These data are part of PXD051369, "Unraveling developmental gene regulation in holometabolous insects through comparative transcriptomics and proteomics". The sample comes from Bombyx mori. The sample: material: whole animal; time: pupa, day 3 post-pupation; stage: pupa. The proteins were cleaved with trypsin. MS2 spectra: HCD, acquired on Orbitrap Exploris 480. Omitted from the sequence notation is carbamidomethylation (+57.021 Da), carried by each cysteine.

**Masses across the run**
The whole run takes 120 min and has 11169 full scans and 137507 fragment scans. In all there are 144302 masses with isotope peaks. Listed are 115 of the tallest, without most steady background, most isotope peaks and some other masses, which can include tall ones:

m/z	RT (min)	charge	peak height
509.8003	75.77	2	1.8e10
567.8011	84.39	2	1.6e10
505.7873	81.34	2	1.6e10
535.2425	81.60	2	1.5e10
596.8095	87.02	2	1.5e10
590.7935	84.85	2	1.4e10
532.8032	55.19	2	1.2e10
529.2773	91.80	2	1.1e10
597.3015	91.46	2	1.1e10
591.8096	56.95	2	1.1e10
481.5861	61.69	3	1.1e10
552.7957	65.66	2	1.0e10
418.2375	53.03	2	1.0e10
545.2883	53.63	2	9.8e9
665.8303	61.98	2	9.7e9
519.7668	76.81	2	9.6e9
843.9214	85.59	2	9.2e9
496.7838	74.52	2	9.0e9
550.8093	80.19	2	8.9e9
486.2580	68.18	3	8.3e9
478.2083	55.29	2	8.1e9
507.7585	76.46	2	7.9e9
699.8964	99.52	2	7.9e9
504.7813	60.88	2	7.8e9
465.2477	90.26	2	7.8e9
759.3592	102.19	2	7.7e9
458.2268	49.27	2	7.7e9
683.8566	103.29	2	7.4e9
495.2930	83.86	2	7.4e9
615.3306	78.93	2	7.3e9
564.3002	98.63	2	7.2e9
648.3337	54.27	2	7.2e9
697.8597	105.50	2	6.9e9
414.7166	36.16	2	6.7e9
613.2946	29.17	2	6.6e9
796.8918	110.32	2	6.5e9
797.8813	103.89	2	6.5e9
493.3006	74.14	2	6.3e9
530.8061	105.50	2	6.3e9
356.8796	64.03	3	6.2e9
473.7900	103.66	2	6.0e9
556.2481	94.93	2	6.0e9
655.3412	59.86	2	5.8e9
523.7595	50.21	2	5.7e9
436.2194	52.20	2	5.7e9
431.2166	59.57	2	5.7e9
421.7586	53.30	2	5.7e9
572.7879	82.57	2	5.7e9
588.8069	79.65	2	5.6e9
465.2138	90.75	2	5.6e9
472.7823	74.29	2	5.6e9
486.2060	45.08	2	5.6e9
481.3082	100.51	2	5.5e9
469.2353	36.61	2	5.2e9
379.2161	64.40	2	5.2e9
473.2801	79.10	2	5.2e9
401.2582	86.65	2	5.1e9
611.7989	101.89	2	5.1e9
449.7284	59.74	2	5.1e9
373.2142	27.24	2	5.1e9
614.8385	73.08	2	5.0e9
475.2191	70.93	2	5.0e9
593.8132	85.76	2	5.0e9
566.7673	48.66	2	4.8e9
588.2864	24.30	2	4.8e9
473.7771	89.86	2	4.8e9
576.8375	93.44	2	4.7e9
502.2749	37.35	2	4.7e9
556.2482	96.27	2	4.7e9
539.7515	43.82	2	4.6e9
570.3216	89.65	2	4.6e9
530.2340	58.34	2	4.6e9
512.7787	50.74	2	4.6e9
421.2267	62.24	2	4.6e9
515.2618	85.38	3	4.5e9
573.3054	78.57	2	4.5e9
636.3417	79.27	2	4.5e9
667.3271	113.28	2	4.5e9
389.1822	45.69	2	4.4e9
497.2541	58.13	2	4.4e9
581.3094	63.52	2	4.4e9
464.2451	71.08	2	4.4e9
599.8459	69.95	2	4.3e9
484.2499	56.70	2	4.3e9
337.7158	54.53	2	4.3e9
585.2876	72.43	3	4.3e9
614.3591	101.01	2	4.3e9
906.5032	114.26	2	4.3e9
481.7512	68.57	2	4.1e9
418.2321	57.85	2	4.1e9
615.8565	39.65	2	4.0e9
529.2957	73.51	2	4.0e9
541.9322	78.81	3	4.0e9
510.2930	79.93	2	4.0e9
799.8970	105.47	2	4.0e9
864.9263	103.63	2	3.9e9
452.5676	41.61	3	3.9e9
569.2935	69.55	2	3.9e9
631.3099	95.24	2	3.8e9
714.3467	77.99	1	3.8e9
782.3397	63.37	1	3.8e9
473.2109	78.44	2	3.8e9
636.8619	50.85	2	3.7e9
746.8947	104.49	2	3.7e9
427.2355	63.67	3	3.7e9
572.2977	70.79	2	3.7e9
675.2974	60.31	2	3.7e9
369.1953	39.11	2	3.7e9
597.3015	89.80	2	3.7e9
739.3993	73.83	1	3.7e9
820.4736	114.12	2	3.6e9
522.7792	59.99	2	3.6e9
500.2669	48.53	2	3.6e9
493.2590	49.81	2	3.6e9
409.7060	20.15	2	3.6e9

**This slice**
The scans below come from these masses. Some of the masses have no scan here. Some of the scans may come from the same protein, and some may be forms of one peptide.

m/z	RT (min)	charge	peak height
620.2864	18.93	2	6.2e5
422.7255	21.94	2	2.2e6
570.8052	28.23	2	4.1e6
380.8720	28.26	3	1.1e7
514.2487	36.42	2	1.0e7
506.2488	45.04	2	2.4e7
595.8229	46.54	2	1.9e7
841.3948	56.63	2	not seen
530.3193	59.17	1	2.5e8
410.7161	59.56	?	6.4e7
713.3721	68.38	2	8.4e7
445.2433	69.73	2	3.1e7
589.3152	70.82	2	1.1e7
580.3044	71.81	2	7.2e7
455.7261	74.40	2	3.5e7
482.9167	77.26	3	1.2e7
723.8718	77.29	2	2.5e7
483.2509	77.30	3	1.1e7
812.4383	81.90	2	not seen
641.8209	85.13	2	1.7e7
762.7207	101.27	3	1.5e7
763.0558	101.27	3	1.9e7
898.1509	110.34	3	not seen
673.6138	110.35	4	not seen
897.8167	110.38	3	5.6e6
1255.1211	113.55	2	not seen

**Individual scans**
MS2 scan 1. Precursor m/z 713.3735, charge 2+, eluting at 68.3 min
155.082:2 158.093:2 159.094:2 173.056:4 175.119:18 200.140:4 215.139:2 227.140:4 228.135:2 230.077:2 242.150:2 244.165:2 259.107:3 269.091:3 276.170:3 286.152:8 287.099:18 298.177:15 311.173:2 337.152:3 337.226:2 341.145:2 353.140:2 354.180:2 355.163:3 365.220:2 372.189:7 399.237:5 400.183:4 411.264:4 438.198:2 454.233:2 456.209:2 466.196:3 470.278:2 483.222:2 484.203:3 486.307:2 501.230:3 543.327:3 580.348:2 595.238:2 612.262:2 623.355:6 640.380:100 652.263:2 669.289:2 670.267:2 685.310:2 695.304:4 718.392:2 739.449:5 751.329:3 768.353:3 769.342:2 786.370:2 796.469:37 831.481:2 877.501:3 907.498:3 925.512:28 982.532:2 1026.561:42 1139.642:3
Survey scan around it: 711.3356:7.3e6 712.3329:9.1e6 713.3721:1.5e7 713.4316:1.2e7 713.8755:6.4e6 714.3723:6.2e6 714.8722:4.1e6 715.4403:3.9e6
Candidate: GDNLTEGVPGPITR, confident
Identified fragments: 175.119 y1 +R, 276.170 y2 +T, 486.307 y4 +PI, 543.327 y5 +G, 640.380 y6 +P, 739.449 y7 +V, 796.469 y8 +G, 925.512 y9 +E, 1026.561 y10 +T, 1139.642 y11 +L, 173.056 b2 +GD, 287.099 b3 +N, 400.183 b4 +L, 501.230 b5 +T, 786.370 b8 +EGV, 158.093 y1-NH3, 623.355 y6-NH3, 907.498 y9-H2O, 269.091 b3-H2O, 483.222 b5-H2O, 484.203 b5-NH3, 612.262 b6-H2O, 669.289 b7-H2O, 670.267 b7-NH3, 768.353 b8-H2O, 769.342 b8-NH3, 259.107 a3, 372.189 a4, 155.082 int(PG), 200.140 int(NL-CO), 215.139 int(LT), 228.135 int(NL), 230.077 int(DN), 311.173 int(GVPG), 365.220 int(PGPI)

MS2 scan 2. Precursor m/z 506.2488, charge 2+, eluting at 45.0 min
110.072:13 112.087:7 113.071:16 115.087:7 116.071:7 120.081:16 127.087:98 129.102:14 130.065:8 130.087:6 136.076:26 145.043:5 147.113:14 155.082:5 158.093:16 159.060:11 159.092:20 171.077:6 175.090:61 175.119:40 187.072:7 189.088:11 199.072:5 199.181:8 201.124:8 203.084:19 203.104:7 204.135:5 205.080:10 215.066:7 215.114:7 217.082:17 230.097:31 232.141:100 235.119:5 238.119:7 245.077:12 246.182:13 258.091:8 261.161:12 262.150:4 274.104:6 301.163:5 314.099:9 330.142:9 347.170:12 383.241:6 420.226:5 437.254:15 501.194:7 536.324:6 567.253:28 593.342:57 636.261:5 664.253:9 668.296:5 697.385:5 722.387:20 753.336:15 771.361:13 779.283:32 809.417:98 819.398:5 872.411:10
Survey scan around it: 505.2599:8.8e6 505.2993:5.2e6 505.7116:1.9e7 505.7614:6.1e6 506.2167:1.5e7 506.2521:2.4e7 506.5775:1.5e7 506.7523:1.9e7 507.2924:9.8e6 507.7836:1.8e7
Candidate: AMSEGVYVR, confident
Identified fragments: 175.119 y1 +R, 437.254 y3 +YV, 536.324 y4 +V, 593.342 y5 +G, 722.387 y6 +E, 809.417 y7 +S, 203.084 b2 +AM, 158.093 y1-NH3, 420.226 y3-NH3, 175.090 a2, 274.104 int(SEG), 112.087 Imm-R-NH3, 136.076 Imm-Y

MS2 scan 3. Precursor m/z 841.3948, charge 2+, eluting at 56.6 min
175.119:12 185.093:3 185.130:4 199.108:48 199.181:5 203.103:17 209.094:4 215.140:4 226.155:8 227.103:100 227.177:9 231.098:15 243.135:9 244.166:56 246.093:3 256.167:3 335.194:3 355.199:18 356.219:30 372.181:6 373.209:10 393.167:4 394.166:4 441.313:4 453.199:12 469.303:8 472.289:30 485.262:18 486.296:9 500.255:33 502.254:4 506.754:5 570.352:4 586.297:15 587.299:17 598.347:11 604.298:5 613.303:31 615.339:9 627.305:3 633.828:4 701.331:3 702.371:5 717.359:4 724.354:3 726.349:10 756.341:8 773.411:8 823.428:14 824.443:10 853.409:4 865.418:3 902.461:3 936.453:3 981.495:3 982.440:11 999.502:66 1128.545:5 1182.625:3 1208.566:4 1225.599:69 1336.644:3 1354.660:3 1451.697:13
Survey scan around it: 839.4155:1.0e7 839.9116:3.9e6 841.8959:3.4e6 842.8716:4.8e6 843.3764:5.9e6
Candidate: no peptide assigned

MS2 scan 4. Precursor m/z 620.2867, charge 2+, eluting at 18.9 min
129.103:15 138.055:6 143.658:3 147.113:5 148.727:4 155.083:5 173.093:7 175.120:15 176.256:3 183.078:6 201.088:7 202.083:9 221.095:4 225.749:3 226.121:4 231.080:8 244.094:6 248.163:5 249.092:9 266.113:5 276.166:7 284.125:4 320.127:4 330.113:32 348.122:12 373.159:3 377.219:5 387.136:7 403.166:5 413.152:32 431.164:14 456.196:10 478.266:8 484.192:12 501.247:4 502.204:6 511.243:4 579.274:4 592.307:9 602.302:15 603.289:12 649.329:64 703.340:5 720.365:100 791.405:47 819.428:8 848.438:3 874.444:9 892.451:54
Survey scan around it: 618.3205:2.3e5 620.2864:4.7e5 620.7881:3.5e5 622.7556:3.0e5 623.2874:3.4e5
Candidate: EAM[Oxidation]TAAGNTTTR, confident
Identified fragments: 175.120 y1 +R, 276.166 y2 +T, 377.219 y3 +T, 478.266 y4 +T, 592.307 y5 +N, 649.329 y6 +G, 720.365 y7 +A, 791.405 y8 +A, 892.451 y9 +T, 201.088 b2 +EA, 348.122 b3 +M[Oxidation], 703.340 y7-NH3, 874.444 y9-H2O, 511.243 y10-H2O(2+), 183.078 b2-H2O, 284.125 b3-CH4SO, 330.113 b3-H2O, 431.164 b4-H2O, 502.204 b5-H2O, 173.093 a2, 320.127 a3, 221.095 int(M[Oxidation]T-CO), 231.080 int(M[Oxidation]T-H2O), 249.092 int(M[Oxidation]T)

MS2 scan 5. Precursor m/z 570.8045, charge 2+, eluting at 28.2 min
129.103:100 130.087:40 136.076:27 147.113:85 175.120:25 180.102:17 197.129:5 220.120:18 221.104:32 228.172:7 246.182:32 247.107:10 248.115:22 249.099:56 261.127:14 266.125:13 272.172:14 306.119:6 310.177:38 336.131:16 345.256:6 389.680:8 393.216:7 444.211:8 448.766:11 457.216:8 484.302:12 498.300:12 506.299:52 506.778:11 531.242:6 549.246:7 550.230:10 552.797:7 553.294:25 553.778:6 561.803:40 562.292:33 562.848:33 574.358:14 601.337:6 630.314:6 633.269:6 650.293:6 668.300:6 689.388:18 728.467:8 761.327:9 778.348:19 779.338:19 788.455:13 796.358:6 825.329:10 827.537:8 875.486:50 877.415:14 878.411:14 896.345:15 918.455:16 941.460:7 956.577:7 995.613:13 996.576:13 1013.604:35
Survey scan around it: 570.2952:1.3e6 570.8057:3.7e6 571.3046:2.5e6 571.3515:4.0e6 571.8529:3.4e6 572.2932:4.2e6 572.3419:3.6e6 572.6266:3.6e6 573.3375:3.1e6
Candidate: QHSVDTQVVK, confident
Identified fragments: 147.113 y1 +K, 246.182 y2 +V, 574.358 y5 +TQV, 689.388 y6 +D, 788.455 y7 +V, 875.486 y8 +S, 506.778 y9(2+) +H, 266.125 b2 +QH, 668.300 b6, 796.358 b7 +Q, 129.103 y1-H2O, 130.087 y1-NH3, 228.172 y2-H2O, 248.115 b2-H2O, 249.099 b2-NH3, 336.131 b3-NH3, 549.246 b5-H2O, 550.230 b5-NH3, 650.293 b6-H2O, 778.348 b7-H2O, 779.338 b7-NH3, 389.680 b7-H2O(2+), 877.415 b8-H2O, 878.411 b8-NH3, 561.803 p-H2O(2+), 562.292 p-NH3(2+), 444.211 int(VDTQ)

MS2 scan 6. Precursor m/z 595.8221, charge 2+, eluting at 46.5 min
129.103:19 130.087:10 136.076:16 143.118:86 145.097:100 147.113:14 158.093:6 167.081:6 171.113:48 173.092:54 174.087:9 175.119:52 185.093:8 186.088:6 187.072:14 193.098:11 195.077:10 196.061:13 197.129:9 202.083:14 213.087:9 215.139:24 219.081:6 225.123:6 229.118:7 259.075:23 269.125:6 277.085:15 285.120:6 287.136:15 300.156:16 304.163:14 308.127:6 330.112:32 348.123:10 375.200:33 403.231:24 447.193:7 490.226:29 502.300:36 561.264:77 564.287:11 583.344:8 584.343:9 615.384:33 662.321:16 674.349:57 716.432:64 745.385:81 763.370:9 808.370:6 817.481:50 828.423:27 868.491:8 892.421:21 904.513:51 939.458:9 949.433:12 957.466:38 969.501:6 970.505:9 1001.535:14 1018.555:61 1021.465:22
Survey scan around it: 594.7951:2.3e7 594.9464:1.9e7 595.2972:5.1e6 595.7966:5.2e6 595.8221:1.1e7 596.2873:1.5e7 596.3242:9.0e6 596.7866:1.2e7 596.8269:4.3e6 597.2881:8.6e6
Candidate: TANSTTLVVER, confident
Identified fragments: 175.119 y1 +R, 304.163 y2 +E, 403.231 y3 +V, 502.300 y4 +V, 615.384 y5 +L, 716.432 y6 +T, 817.481 y7 +T, 904.513 y8 +S, 1018.555 y9 +N, 173.092 b2 +TA, 287.136 b3 +N, 158.093 y1-NH3, 1001.535 y9-NH3, 269.125 b3-H2O, 145.097 a2
Probably mixed in: AVEM[Oxidation]ALADAER/2 at m/z 596.29, with 171.113 b2, 300.156 b3, 375.200 y3, 447.193 b4, 490.226 y4, 561.264 y5, 674.349 y6, 745.385 y7, 892.421 y8, 1021.465 y9

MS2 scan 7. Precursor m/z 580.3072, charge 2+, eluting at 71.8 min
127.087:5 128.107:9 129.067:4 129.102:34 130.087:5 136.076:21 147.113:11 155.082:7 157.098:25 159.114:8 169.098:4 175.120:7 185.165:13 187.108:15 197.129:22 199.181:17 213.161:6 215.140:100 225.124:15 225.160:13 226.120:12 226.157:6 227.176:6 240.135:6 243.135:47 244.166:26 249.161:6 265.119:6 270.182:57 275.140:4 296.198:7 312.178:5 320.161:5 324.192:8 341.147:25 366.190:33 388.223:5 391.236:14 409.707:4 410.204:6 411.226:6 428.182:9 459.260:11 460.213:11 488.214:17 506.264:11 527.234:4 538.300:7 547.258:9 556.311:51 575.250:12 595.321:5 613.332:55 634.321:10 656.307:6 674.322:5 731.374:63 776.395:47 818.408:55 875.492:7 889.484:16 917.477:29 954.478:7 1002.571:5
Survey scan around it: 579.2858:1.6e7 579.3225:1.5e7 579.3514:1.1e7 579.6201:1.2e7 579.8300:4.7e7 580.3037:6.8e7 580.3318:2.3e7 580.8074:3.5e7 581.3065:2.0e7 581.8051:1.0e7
Candidate: ELVSPQDFPK, probable
Identified fragments: 147.113 y1 +K, 244.166 y2 +P, 391.236 y3 +F, 506.264 y4 +D, 634.321 y5 +Q, 731.374 y6 +P, 366.190 y6(2+), 818.408 y7 +S, 409.707 y7(2+), 917.477 y8 +V, 243.135 b2 +EL, 129.102 y1-H2O, 130.087 y1-NH3, 226.157 y2-H2O, 225.124 b2-H2O, 324.192 b3-H2O, 411.226 b4-H2O, 215.140 a2, 159.114 int(VS-CO), 169.098 int(VS-H2O), 185.165 int(LV-CO), 187.108 int(VS), 213.161 int(LV), 226.120 int(PQ), 341.147 int(PQD), 428.182 int(SPQD), 488.214 int(PQDF)

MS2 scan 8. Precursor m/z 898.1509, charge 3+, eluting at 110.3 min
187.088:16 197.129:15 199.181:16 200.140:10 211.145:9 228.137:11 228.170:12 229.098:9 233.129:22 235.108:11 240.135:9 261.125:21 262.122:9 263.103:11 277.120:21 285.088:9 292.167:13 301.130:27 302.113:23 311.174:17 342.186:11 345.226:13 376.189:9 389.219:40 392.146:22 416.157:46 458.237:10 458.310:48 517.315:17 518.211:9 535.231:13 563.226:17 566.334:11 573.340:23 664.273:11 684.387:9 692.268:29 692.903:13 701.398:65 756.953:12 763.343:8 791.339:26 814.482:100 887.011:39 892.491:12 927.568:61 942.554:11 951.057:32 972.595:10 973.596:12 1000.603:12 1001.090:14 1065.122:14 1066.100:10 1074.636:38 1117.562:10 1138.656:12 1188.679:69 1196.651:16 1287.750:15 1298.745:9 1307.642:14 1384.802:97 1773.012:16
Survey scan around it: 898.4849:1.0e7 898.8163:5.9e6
Candidate: GGWDFEVKPYKPVNFLLQDIAVR via the M+1 peak, confident
Identified fragments: 345.226 y3 +AVR, 458.310 y4 +I, 573.340 y5 +D, 701.398 y6 +Q, 814.482 y7 +L, 927.568 y8 +L, 1074.636 y9 +F, 1188.679 y10 +N, 1287.750 y11 +V, 1384.802 y12 +P, 692.903 y12(2+), 756.953 y13(2+) +K, 1773.012 y15 +PY, 887.011 y15(2+), 951.057 y16(2+) +K, 1000.603 y17(2+) +V, 1065.122 y18(2+) +E, 1138.656 y19(2+) +F, 301.130 b3 +GGW, 416.157 b4 +D, 563.226 b5 +F, 692.268 b6 +E, 791.339 b7 +V, 1307.642 b11, 1117.562 b19(2+), 684.387 y12-NH3(2+), 942.554 y16-NH3(2+), 535.231 a5, 664.273 a6, 763.343 a7, 197.129 int(PV), 228.170 int(VK), 233.129 int(PY-CO), 235.108 int(DF-CO), 261.125 int(PY), 262.122 int(NF), 263.103 int(DF), 277.120 int(FE), 292.167 int(YK), 302.113 int(WD), 311.174 int(PVN), 376.189 int(FEV), 389.219 int(KPY), 392.146 int(DFE), 517.315 int(KPYK)

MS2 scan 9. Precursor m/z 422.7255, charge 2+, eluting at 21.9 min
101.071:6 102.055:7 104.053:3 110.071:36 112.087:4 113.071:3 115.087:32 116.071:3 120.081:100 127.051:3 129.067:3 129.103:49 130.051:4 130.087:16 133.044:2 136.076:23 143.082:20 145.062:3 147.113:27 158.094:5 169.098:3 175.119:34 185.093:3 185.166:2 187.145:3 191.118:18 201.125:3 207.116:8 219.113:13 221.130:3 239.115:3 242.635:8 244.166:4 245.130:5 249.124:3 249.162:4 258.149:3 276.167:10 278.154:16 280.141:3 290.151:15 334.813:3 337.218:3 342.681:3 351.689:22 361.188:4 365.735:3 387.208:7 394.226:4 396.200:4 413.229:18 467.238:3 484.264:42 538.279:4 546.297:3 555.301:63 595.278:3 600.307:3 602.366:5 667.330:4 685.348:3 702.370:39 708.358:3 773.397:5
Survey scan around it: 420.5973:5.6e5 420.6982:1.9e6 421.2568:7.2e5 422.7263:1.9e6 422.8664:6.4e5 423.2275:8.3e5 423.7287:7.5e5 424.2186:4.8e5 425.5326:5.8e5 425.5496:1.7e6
Candidate: AAFAAHTR, confident
Identified fragments: 175.119 y1 +R, 276.167 y2 +T, 413.229 y3 +H, 484.264 y4 +A, 242.635 y4(2+), 555.301 y5 +A, 278.154 y5(2+), 702.370 y6 +F, 351.689 y6(2+), 387.208 y7(2+) +A, 143.082 b2 +AA, 290.151 b3 +F, 361.188 b4 +A, 158.094 y1-NH3, 396.200 y3-NH3, 467.238 y4-NH3, 538.279 y5-NH3, 685.348 y6-NH3, 342.681 y6-H2O(2+), 115.087 a2, 191.118 int(AF-CO), 219.113 int(AF), 239.115 int(HT), 280.141 int(AAH), 110.071 Imm-H, 112.087 Imm-R-NH3, 120.081 Imm-F

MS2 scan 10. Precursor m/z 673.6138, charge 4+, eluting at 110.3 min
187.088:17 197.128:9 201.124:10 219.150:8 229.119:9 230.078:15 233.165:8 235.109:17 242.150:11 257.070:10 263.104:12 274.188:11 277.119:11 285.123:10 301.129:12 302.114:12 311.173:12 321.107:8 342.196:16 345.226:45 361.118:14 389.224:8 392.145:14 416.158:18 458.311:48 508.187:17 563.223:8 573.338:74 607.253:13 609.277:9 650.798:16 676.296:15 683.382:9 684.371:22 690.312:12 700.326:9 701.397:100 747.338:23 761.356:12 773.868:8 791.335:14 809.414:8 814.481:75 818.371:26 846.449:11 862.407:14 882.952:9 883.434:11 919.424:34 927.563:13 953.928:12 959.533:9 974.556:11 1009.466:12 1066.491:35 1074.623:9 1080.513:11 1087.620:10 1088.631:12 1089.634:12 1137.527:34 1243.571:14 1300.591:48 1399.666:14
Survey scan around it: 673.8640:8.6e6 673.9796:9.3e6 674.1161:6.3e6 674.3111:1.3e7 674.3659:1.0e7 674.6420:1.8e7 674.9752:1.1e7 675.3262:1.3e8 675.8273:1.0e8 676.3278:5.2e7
Candidate: GGWDFEVKPYKPVNFLLQDIAVR, confident
Identified fragments: 274.188 y2 +VR, 345.226 y3 +A, 458.311 y4 +I, 573.338 y5 +D, 701.397 y6 +Q, 814.481 y7 +L, 927.563 y8 +L, 1074.623 y9 +F, 301.129 b3 +GGW, 416.158 b4 +D, 563.223 b5 +F, 791.335 b7 +EV, 919.424 b8 +K, 809.414 b14(2+), 882.952 b15(2+) +F, 683.382 y6-H2O, 684.371 y6-NH3, 342.196 y6-H2O(2+), 197.128 int(PV), 201.124 int(EV-CO), 229.119 int(EV), 235.109 int(DF-CO), 242.150 int(LQ), 263.104 int(DF), 277.119 int(FE), 302.114 int(WD), 311.173 int(PVN), 392.145 int(DFE)

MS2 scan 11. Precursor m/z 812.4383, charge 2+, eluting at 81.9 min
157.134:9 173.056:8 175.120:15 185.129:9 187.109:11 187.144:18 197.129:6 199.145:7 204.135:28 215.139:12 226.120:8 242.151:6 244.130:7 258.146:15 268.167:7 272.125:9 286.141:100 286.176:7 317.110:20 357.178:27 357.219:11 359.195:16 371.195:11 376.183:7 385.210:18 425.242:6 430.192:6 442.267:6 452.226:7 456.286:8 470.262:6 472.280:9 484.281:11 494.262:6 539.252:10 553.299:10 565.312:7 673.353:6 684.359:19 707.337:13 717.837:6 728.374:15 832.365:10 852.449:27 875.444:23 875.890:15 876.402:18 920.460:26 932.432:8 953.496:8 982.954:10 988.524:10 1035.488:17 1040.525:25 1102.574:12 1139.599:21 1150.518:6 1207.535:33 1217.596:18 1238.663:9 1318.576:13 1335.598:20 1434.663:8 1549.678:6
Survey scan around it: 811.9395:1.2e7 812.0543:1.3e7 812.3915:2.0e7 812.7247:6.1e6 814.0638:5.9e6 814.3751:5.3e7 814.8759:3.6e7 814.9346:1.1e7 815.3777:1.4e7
Candidate: LGDVVVSTPAPDLPDK via the M+1 peak, confident
Identified fragments: 359.195 y3 +PDK, 472.280 y4 +L, 684.359 y6 +PD, 852.449 y8 +PA, 953.496 y9 +T, 1040.525 y10 +S, 1139.599 y11 +V, 1238.663 y12 +V, 286.141 b3 +LGD, 385.210 b4 +V, 484.281 b5 +V, 244.130 y2-H2O, 258.146 a3, 456.286 a5, 268.167 int(VVS-H2O), 272.125 int(GDV), 286.176 int(VVS), 357.178 int(STPA), 371.195 int(GDVV), 494.262 int(PAPDL)

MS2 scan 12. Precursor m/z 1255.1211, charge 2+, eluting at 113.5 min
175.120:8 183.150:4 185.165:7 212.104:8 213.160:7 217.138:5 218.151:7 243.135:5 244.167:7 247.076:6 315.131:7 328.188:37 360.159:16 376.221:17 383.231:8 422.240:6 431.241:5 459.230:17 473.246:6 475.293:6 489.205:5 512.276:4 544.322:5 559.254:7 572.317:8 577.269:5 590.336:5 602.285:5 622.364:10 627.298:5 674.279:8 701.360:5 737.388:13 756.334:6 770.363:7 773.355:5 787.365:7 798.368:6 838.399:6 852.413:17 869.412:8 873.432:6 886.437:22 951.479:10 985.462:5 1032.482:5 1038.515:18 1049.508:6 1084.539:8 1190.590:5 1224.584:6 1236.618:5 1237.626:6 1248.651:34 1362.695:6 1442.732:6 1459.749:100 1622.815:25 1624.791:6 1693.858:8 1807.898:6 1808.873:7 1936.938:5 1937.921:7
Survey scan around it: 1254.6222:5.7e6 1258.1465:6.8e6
Candidate: VLDMIENAYPNPLSVDDFVSAAK via the M+1 peak, confident
Identified fragments: 218.151 y2 +AK, 376.221 y4 +SA, 475.293 y5 +V, 622.364 y6 +F, 737.388 y7 +D, 852.413 y8 +D, 951.479 y9 +V, 1038.515 y10 +S, 1248.651 y12 +PL, 1362.695 y13 +N, 1459.749 y14 +P, 1622.815 y15 +Y, 1693.858 y16 +A, 1807.898 y17 +N, 1936.938 y18 +E, 213.160 b2 +VL, 328.188 b3 +D, 459.230 b4 +M, 572.317 b5 +I, 701.360 b6 +E, 886.437 b8 +NA, 1049.508 b9 +Y, 1442.732 y14-NH3, 798.368 b7-NH3, 869.412 b8-NH3, 1032.482 b9-NH3, 185.165 a2, 544.322 a5, 212.104 int(PN), 243.135 int(IE), 247.076 int(DM), 315.131 int(ENA), 360.159 int(LDM), 422.240 int(PNPL), 473.246 int(LDMI), 489.205 int(DMIE), 512.276 int(PLSVD), 627.298 int(PLSVDD)

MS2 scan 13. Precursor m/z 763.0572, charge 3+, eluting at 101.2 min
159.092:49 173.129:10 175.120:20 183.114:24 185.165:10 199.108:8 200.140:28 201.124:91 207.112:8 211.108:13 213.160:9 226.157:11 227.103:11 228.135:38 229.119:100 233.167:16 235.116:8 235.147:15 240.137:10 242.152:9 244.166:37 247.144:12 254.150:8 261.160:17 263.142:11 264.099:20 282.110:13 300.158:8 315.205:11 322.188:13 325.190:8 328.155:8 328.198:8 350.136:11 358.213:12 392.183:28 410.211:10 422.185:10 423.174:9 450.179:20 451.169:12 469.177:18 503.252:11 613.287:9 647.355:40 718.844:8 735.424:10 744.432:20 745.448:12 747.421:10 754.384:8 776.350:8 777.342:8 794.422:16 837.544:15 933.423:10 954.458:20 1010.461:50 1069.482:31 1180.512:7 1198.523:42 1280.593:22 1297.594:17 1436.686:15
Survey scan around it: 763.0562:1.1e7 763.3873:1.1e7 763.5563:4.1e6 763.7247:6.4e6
Candidate: VEYVFLVGVGGGVPHYTDYSK via the M+1 peak, probable
Identified fragments: 199.108 y3(2+) +YSK, 613.287 y5 +TD, 776.350 y6 +Y, 1010.461 y8 +PH, 1280.593 y12, 1436.686 y14 +GV, 718.844 y14(2+), 229.119 b2 +VE, 392.183 b3 +Y, 211.108 b2-H2O, 201.124 a2, 254.150 int(GVP), 410.211 int(YVF)

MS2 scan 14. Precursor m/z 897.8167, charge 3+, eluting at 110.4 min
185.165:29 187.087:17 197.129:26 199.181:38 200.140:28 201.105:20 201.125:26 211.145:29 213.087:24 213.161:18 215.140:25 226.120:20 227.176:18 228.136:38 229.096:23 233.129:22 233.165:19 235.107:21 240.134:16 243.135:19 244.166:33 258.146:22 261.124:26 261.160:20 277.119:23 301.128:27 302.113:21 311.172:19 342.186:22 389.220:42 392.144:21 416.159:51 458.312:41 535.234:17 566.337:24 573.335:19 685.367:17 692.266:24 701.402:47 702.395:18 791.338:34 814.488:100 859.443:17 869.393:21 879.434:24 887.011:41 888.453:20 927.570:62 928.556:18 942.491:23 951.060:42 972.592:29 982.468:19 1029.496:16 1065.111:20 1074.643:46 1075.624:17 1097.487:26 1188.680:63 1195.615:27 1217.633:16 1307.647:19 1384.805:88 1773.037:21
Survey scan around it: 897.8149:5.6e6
Same neutral mass as scan 10, in a different charge state and at about the same time. The peaks in common include that scan's b4, b7, y4, y5, y6, y7, y8 and y9.
Candidate: GGWDFEVKPYKPVNFLLQDIAVR, confident
Identified fragments: 458.312 y4, 573.335 y5 +D, 701.402 y6 +Q, 814.488 y7 +L, 927.570 y8 +L, 1074.643 y9 +F, 1188.680 y10 +N, 1384.805 y12 +PV, 1773.037 y15 +PYK, 887.011 y15(2+), 951.060 y16(2+) +K, 1065.111 y18(2+) +EV, 301.128 b3 +GGW, 416.159 b4 +D, 692.266 b6 +FE, 791.338 b7 +V, 1307.647 b11, 197.129 int(PV), 199.181 int(LL-CO), 227.176 int(LL), 233.129 int(PY-CO), 233.165 int(FL-CO), 261.124 int(PY), 261.160 int(FL), 277.119 int(FE), 302.113 int(WD), 311.172 int(PVN), 389.220 int(KPY), 392.144 int(DFE)

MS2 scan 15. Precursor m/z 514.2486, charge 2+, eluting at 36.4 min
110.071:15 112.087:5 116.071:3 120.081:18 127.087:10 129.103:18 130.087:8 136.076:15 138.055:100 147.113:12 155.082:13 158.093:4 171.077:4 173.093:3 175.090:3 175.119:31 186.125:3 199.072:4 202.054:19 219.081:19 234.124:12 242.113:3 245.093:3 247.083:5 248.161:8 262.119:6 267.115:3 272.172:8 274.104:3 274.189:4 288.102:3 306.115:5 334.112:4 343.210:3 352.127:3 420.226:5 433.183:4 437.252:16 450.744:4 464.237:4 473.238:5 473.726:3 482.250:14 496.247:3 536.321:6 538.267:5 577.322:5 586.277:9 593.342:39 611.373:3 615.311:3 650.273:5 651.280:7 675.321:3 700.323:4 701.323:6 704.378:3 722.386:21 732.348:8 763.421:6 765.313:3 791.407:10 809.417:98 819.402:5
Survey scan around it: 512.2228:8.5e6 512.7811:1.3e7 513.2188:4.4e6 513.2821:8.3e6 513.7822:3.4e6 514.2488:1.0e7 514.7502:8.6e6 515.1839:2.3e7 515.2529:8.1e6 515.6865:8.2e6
Compared with scan 2, this peptide measures about 16.00 Da heavier. Recurring here: that scan's y1, y3, y4, y5, y6 and y7. Moved by the same mass: scan 2's b2 to 219.081.
Candidate: AM[Oxidation]SEGVYVR, confident
Identified fragments: 175.119 y1 +R, 274.189 y2 +V, 437.252 y3 +Y, 536.321 y4 +V, 593.342 y5 +G, 722.386 y6 +E, 809.417 y7 +S, 219.081 b2 +AM[Oxidation], 306.115 b3 +S, 158.093 y1-NH3, 420.226 y3-NH3, 704.378 y6-H2O, 791.407 y7-H2O, 155.082 b2-CH4SO, 242.113 b3-CH4SO, 288.102 b3-H2O, 482.250 p-CH4SO(2+), 274.104 int(SEG), 112.087 Imm-R-NH3, 136.076 Imm-Y

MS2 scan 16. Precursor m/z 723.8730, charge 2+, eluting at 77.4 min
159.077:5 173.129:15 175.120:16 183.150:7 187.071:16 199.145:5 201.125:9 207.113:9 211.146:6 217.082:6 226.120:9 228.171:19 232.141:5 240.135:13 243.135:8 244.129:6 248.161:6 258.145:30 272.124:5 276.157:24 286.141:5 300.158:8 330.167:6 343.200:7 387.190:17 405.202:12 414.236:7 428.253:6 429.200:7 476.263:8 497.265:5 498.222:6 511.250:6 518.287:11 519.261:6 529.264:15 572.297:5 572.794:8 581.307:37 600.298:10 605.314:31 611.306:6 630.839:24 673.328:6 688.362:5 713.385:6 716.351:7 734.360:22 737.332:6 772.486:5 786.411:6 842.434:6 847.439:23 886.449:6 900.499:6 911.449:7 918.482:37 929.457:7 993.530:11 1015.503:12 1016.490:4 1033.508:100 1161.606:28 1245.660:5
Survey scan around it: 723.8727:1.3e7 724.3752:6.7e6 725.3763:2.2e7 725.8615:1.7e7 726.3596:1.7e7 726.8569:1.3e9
Candidate: ADVKDALESLEEK, confident
Identified fragments: 276.157 y2 +EK, 405.202 y3 +E, 518.287 y4 +L, 605.314 y5 +S, 734.360 y6 +E, 847.439 y7 +L, 918.482 y8 +A, 1033.508 y9 +D, 1161.606 y10 +K, 581.307 y10(2+), 630.839 y11(2+) +V, 688.362 y12(2+) +D, 187.071 b2 +AD, 286.141 b3 +V, 414.236 b4 +K, 529.264 b5 +D, 600.298 b6 +A, 713.385 b7 +L, 842.434 b8 +E, 929.457 b9 +S, 387.190 y3-H2O, 716.351 y6-H2O, 1015.503 y9-H2O, 1016.490 y9-NH3, 572.297 y10-H2O(2+), 572.794 y10-NH3(2+), 511.250 b5-H2O, 911.449 b9-H2O, 159.077 a2, 258.145 a3, 173.129 int(SL-CO), 201.125 int(SL), 217.082 int(ES), 228.171 int(VK), 243.135 int(LE), 244.129 int(KD), 300.158 int(DAL), 330.167 int(LES), 343.200 int(DVK), 428.253 int(KDAL), 429.200 int(DALE)

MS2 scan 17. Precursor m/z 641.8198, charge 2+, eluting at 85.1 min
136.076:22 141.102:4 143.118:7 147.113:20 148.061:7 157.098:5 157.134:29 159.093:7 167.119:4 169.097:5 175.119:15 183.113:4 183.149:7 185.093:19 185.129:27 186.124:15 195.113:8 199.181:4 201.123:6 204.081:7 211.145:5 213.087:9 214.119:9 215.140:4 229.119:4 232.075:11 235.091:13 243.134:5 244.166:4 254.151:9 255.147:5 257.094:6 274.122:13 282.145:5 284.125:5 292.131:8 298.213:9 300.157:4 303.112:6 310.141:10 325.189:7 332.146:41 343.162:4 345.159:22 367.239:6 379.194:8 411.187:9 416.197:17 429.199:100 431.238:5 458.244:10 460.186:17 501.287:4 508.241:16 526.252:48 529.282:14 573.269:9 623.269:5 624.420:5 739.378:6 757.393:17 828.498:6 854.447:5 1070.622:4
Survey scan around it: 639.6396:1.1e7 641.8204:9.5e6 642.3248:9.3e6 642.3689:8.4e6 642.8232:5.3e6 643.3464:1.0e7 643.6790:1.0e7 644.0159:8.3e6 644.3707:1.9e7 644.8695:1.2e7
Candidate: AIICAIDPPPSE, confident
Identified fragments: 148.061 y1 +E, 235.091 y2 +S, 332.146 y3 +P, 429.199 y4 +P, 526.252 y5 +P, 185.129 b2 +AI, 298.213 b3 +I, 458.244 b4 +C, 529.282 b5 +A, 757.393 b7 +ID, 854.447 b8 +P, 411.187 y4-H2O, 508.241 y5-H2O, 623.269 y6-H2O, 167.119 b2-H2O, 739.378 b7-H2O, 157.134 a2, 501.287 a5, 157.098 int(PS-CO), 185.093 int(PS), 195.113 int(PP), 201.123 int(ID-CO), 204.081 int(CA-CO), 213.087 int(DP), 229.119 int(ID), 232.075 int(CA), 274.122 int(IC), 282.145 int(PPS), 300.157 int(AID), 310.141 int(DPP), 345.159 int(ICA), 460.186 int(CAID)

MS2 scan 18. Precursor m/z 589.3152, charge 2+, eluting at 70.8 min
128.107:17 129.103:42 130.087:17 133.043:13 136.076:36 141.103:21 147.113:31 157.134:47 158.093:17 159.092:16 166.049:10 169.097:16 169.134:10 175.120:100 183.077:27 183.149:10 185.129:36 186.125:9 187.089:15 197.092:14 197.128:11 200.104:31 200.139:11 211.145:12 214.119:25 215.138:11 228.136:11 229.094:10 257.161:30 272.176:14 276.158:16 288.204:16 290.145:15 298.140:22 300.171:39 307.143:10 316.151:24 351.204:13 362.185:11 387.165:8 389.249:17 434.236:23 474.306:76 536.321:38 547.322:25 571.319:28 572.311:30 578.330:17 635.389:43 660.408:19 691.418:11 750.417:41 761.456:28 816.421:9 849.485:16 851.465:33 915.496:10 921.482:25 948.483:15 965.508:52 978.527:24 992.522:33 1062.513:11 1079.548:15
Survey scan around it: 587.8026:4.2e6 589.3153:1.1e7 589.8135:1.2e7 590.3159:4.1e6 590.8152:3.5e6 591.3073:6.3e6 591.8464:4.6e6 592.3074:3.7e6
Candidate: AQESAINLGFK, probable
Identified fragments: 147.113 y1 +K, 351.204 y3 +GF, 578.330 y5 +NL, 691.418 y6 +I, 849.485 y8 +SA, 978.527 y9 +E, 200.104 b2 +AQ, 129.103 y1-H2O, 130.087 y1-NH3, 183.077 b2-NH3

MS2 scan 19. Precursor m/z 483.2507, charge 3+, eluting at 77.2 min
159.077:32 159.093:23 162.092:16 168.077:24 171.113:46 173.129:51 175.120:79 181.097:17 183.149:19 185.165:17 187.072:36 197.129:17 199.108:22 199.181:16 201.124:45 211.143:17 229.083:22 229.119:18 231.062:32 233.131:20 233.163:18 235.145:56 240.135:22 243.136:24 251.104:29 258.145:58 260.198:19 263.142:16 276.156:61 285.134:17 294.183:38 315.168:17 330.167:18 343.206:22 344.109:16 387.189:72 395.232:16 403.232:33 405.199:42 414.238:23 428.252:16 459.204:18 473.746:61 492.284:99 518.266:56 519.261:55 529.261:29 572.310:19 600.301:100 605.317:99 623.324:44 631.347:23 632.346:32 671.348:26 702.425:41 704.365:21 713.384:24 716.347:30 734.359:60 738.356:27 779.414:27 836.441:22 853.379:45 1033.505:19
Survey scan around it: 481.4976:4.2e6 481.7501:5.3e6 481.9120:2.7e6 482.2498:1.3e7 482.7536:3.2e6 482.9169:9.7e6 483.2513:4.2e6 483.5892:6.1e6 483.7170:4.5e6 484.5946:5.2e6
Candidate: ADVKDALESLEEK via the M+1 peak, confident
Identified fragments: 276.156 y2 +EK, 405.199 y3 +E, 605.317 y5 +SL, 734.359 y6 +E, 1033.505 y9 +DAL, 187.072 b2 +AD, 414.238 b4 +VK, 529.261 b5 +D, 600.301 b6 +A, 713.384 b7 +L, 387.189 y3-H2O, 716.347 y6-H2O, 199.108 b4-NH3(2+), 159.077 a2, 258.145 a3, 315.168 int(KDA), 330.167 int(LES), 428.252 int(KDAL)

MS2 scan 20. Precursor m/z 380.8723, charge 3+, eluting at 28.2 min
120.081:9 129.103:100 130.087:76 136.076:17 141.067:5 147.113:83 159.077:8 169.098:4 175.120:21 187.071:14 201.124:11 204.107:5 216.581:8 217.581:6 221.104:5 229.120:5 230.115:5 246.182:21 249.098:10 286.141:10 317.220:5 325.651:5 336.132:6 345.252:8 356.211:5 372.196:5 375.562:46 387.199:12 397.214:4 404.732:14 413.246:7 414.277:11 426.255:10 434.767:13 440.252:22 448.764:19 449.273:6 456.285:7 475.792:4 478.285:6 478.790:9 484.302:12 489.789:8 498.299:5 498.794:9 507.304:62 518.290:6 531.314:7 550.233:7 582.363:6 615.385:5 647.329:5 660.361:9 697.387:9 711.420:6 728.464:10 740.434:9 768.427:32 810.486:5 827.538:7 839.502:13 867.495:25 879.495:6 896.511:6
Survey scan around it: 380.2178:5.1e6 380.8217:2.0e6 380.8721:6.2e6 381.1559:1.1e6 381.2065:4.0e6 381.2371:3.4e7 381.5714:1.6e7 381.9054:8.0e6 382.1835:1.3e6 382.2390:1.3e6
Candidate: QHSVDTQVVK, probable
Identified fragments: 147.113 y1 +K, 246.182 y2 +V, 345.252 y3 +V, 129.103 y1-H2O, 130.087 y1-NH3, 456.285 y4-NH3, 249.098 b2-NH3, 336.132 b3-NH3, 550.233 b5-NH3, 325.651 b6-H2O(2+)

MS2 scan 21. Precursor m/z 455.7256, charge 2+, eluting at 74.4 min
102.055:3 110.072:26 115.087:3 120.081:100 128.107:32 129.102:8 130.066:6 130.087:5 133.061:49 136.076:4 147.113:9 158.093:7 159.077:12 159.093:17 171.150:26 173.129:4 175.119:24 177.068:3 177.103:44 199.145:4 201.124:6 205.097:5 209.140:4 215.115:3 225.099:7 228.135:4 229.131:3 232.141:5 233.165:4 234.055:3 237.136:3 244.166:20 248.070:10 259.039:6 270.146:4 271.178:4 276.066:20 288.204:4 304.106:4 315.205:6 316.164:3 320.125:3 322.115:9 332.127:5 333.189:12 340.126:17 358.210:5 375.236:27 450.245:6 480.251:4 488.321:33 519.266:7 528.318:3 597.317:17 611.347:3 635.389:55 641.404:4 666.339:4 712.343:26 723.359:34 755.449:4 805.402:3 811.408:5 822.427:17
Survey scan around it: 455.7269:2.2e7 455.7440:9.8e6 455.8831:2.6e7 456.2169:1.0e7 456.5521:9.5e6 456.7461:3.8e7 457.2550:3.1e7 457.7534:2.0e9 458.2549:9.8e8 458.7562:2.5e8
Candidate: DCFISLR, confident
Identified fragments: 175.119 y1 +R, 288.204 y2 +L, 375.236 y3 +S, 488.321 y4 +I, 635.389 y5 +F, 276.066 b2 +DC, 158.093 y1-NH3, 271.178 y2-NH3, 358.210 y3-NH3, 248.070 a2, 120.081 Imm-F
Probably mixed in: GFDSHVGFWTGR/3 at m/z 455.88, with 205.097 b2, 232.141 y2, 320.125 b3, 333.189 y3, 519.266 y4, 666.339 y5, 723.359 y6, 822.427 y7

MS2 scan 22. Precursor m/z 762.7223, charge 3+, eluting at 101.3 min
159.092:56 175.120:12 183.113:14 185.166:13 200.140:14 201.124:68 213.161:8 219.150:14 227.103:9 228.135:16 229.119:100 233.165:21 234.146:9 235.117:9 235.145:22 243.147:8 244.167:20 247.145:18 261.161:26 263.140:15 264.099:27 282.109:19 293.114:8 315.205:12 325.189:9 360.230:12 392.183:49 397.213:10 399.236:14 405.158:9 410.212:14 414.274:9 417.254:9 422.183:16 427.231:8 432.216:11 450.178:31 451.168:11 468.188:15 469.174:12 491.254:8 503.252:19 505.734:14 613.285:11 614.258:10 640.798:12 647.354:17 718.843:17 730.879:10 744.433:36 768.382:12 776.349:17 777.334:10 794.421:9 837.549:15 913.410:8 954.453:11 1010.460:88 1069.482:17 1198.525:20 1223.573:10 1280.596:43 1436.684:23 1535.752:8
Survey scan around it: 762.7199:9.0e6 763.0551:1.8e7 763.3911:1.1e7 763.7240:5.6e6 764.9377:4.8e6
Candidate: VEYVFLVGVGGGVPHYTDYSK, confident
Identified fragments: 234.146 y2 +SK, 397.213 y3 +Y, 613.285 y5 +TD, 776.349 y6 +Y, 913.410 y7 +H, 1010.460 y8 +P, 505.734 y8(2+), 1223.573 y11 +GGV, 1280.596 y12 +G, 640.798 y12(2+), 1436.684 y14 +GV, 718.843 y14(2+), 1535.752 y15 +V, 768.382 y15(2+), 229.119 b2 +VE, 392.183 b3 +Y, 491.254 b4 +V, 201.124 a2, 185.166 int(LV-CO), 213.161 int(LV), 219.150 int(VF-CO), 233.165 int(FL-CO), 235.117 int(PH), 235.145 int(YV-CO), 247.145 int(VF), 261.161 int(FL), 263.140 int(YV), 293.114 int(EY), 360.230 int(VFL), 410.212 int(YVF), 417.254 int(FLVG), 614.258 int(PHYTD)

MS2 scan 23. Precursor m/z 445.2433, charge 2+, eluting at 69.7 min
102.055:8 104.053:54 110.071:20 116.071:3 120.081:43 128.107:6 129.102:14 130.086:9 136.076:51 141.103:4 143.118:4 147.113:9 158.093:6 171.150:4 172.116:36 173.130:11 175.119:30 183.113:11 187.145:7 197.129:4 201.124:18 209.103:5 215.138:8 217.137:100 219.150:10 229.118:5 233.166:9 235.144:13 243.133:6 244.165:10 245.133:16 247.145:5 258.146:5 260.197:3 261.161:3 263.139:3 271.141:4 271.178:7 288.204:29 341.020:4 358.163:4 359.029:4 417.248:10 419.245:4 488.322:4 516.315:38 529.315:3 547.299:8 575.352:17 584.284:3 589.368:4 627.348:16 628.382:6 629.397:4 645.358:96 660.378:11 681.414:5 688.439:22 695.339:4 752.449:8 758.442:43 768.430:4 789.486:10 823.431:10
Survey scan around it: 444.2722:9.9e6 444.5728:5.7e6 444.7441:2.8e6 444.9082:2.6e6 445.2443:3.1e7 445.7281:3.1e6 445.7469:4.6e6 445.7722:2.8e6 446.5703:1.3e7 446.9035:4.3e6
Candidate: MLEVELR, probable
Identified fragments: 175.119 y1 +R, 288.204 y2 +L, 417.248 y3 +E, 516.315 y4 +V, 645.358 y5 +E, 758.442 y6 +L, 245.133 b2 +ML, 158.093 y1-NH3, 271.178 y2-NH3, 627.348 y5-H2O, 217.137 a2, 201.124 int(EV-CO), 215.138 int(LE-CO), 229.118 int(EV), 243.133 int(LE), 358.163 int(EVE), 102.055 Imm-E, 104.053 Imm-M

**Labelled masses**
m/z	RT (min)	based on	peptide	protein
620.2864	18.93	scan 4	EAM[Oxidation]TAAGNTTTR	Winged helix-turn-helix domain-containing protein (A0A8R2AKZ9)
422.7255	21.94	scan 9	AAFAAHTR	Winged helix-turn-helix domain-containing protein (A0A8R2AKZ9)
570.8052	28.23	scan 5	QHSVDTQVVK	Winged helix-turn-helix domain-containing protein (A0A8R2AKZ9)
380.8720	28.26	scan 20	QHSVDTQVVK	Winged helix-turn-helix domain-containing protein (A0A8R2AKZ9)
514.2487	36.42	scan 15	AM[Oxidation]SEGVYVR	Winged helix-turn-helix domain-containing protein (A0A8R2AKZ9)
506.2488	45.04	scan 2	AMSEGVYVR	Winged helix-turn-helix domain-containing protein (A0A8R2AKZ9)
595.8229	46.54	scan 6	TANSTTLVVER	Winged helix-turn-helix domain-containing protein (A0A8R2AKZ9)
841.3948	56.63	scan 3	not assigned	-
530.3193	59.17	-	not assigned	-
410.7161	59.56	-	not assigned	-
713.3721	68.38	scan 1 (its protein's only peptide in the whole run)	GDNLTEGVPGPITR	Uncharacterized protein (A0A8R2QWR6) (rests on one peptide)
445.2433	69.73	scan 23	MLEVELR	Winged helix-turn-helix domain-containing protein (A0A8R2AKZ9)
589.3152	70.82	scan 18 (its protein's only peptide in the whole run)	AQESAINLGFK	Rhodanese domain-containing protein (A0A8R1WN73) (rests on one peptide)
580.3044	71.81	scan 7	ELVSPQDFPK	Winged helix-turn-helix domain-containing protein (A0A8R2AKZ9)
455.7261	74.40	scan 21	DCFISLR	Winged helix-turn-helix domain-containing protein (A0A8R2AKZ9)
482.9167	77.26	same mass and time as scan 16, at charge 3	ADVKDALESLEEK	Winged helix-turn-helix domain-containing protein (A0A8R2AKZ9)
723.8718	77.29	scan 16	ADVKDALESLEEK	Winged helix-turn-helix domain-containing protein (A0A8R2AKZ9)
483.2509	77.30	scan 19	ADVKDALESLEEK via the M+1 peak	Winged helix-turn-helix domain-containing protein (A0A8R2AKZ9)
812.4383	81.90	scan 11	LGDVVVSTPAPDLPDK via the M+1 peak	Winged helix-turn-helix domain-containing protein (A0A8R2AKZ9)
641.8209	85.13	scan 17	AIICAIDPPPSE	Winged helix-turn-helix domain-containing protein (A0A8R2AKZ9)
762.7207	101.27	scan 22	VEYVFLVGVGGGVPHYTDYSK	Winged helix-turn-helix domain-containing protein (A0A8R2AKZ9)
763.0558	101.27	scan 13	VEYVFLVGVGGGVPHYTDYSK via the M+1 peak	Winged helix-turn-helix domain-containing protein (A0A8R2AKZ9)
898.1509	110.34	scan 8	GGWDFEVKPYKPVNFLLQDIAVR via the M+1 peak	Winged helix-turn-helix domain-containing protein (A0A8R2AKZ9)
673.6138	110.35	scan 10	GGWDFEVKPYKPVNFLLQDIAVR	Winged helix-turn-helix domain-containing protein (A0A8R2AKZ9)
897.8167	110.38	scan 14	GGWDFEVKPYKPVNFLLQDIAVR	Winged helix-turn-helix domain-containing protein (A0A8R2AKZ9)
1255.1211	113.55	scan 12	VLDMIENAYPNPLSVDDFVSAAK via the M+1 peak	Winged helix-turn-helix domain-containing protein (A0A8R2AKZ9)

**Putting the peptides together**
- Scans 2, 4, 5, 6, 7, 8, 9, 10, 11, 12, 13, 14, 15, 16, 17, 19, 20, 21, 22 and 23: 14 peptides of Winged helix-turn-helix domain-containing protein (A0A8R2AKZ9). These scans cover residues 16-26, 111-120, 142-148, 194-216, 220-232, 237-255, 326-337, 345-365, 369-384, 399-421, 506-513, 534-540 and 568-579 of its 579 residues.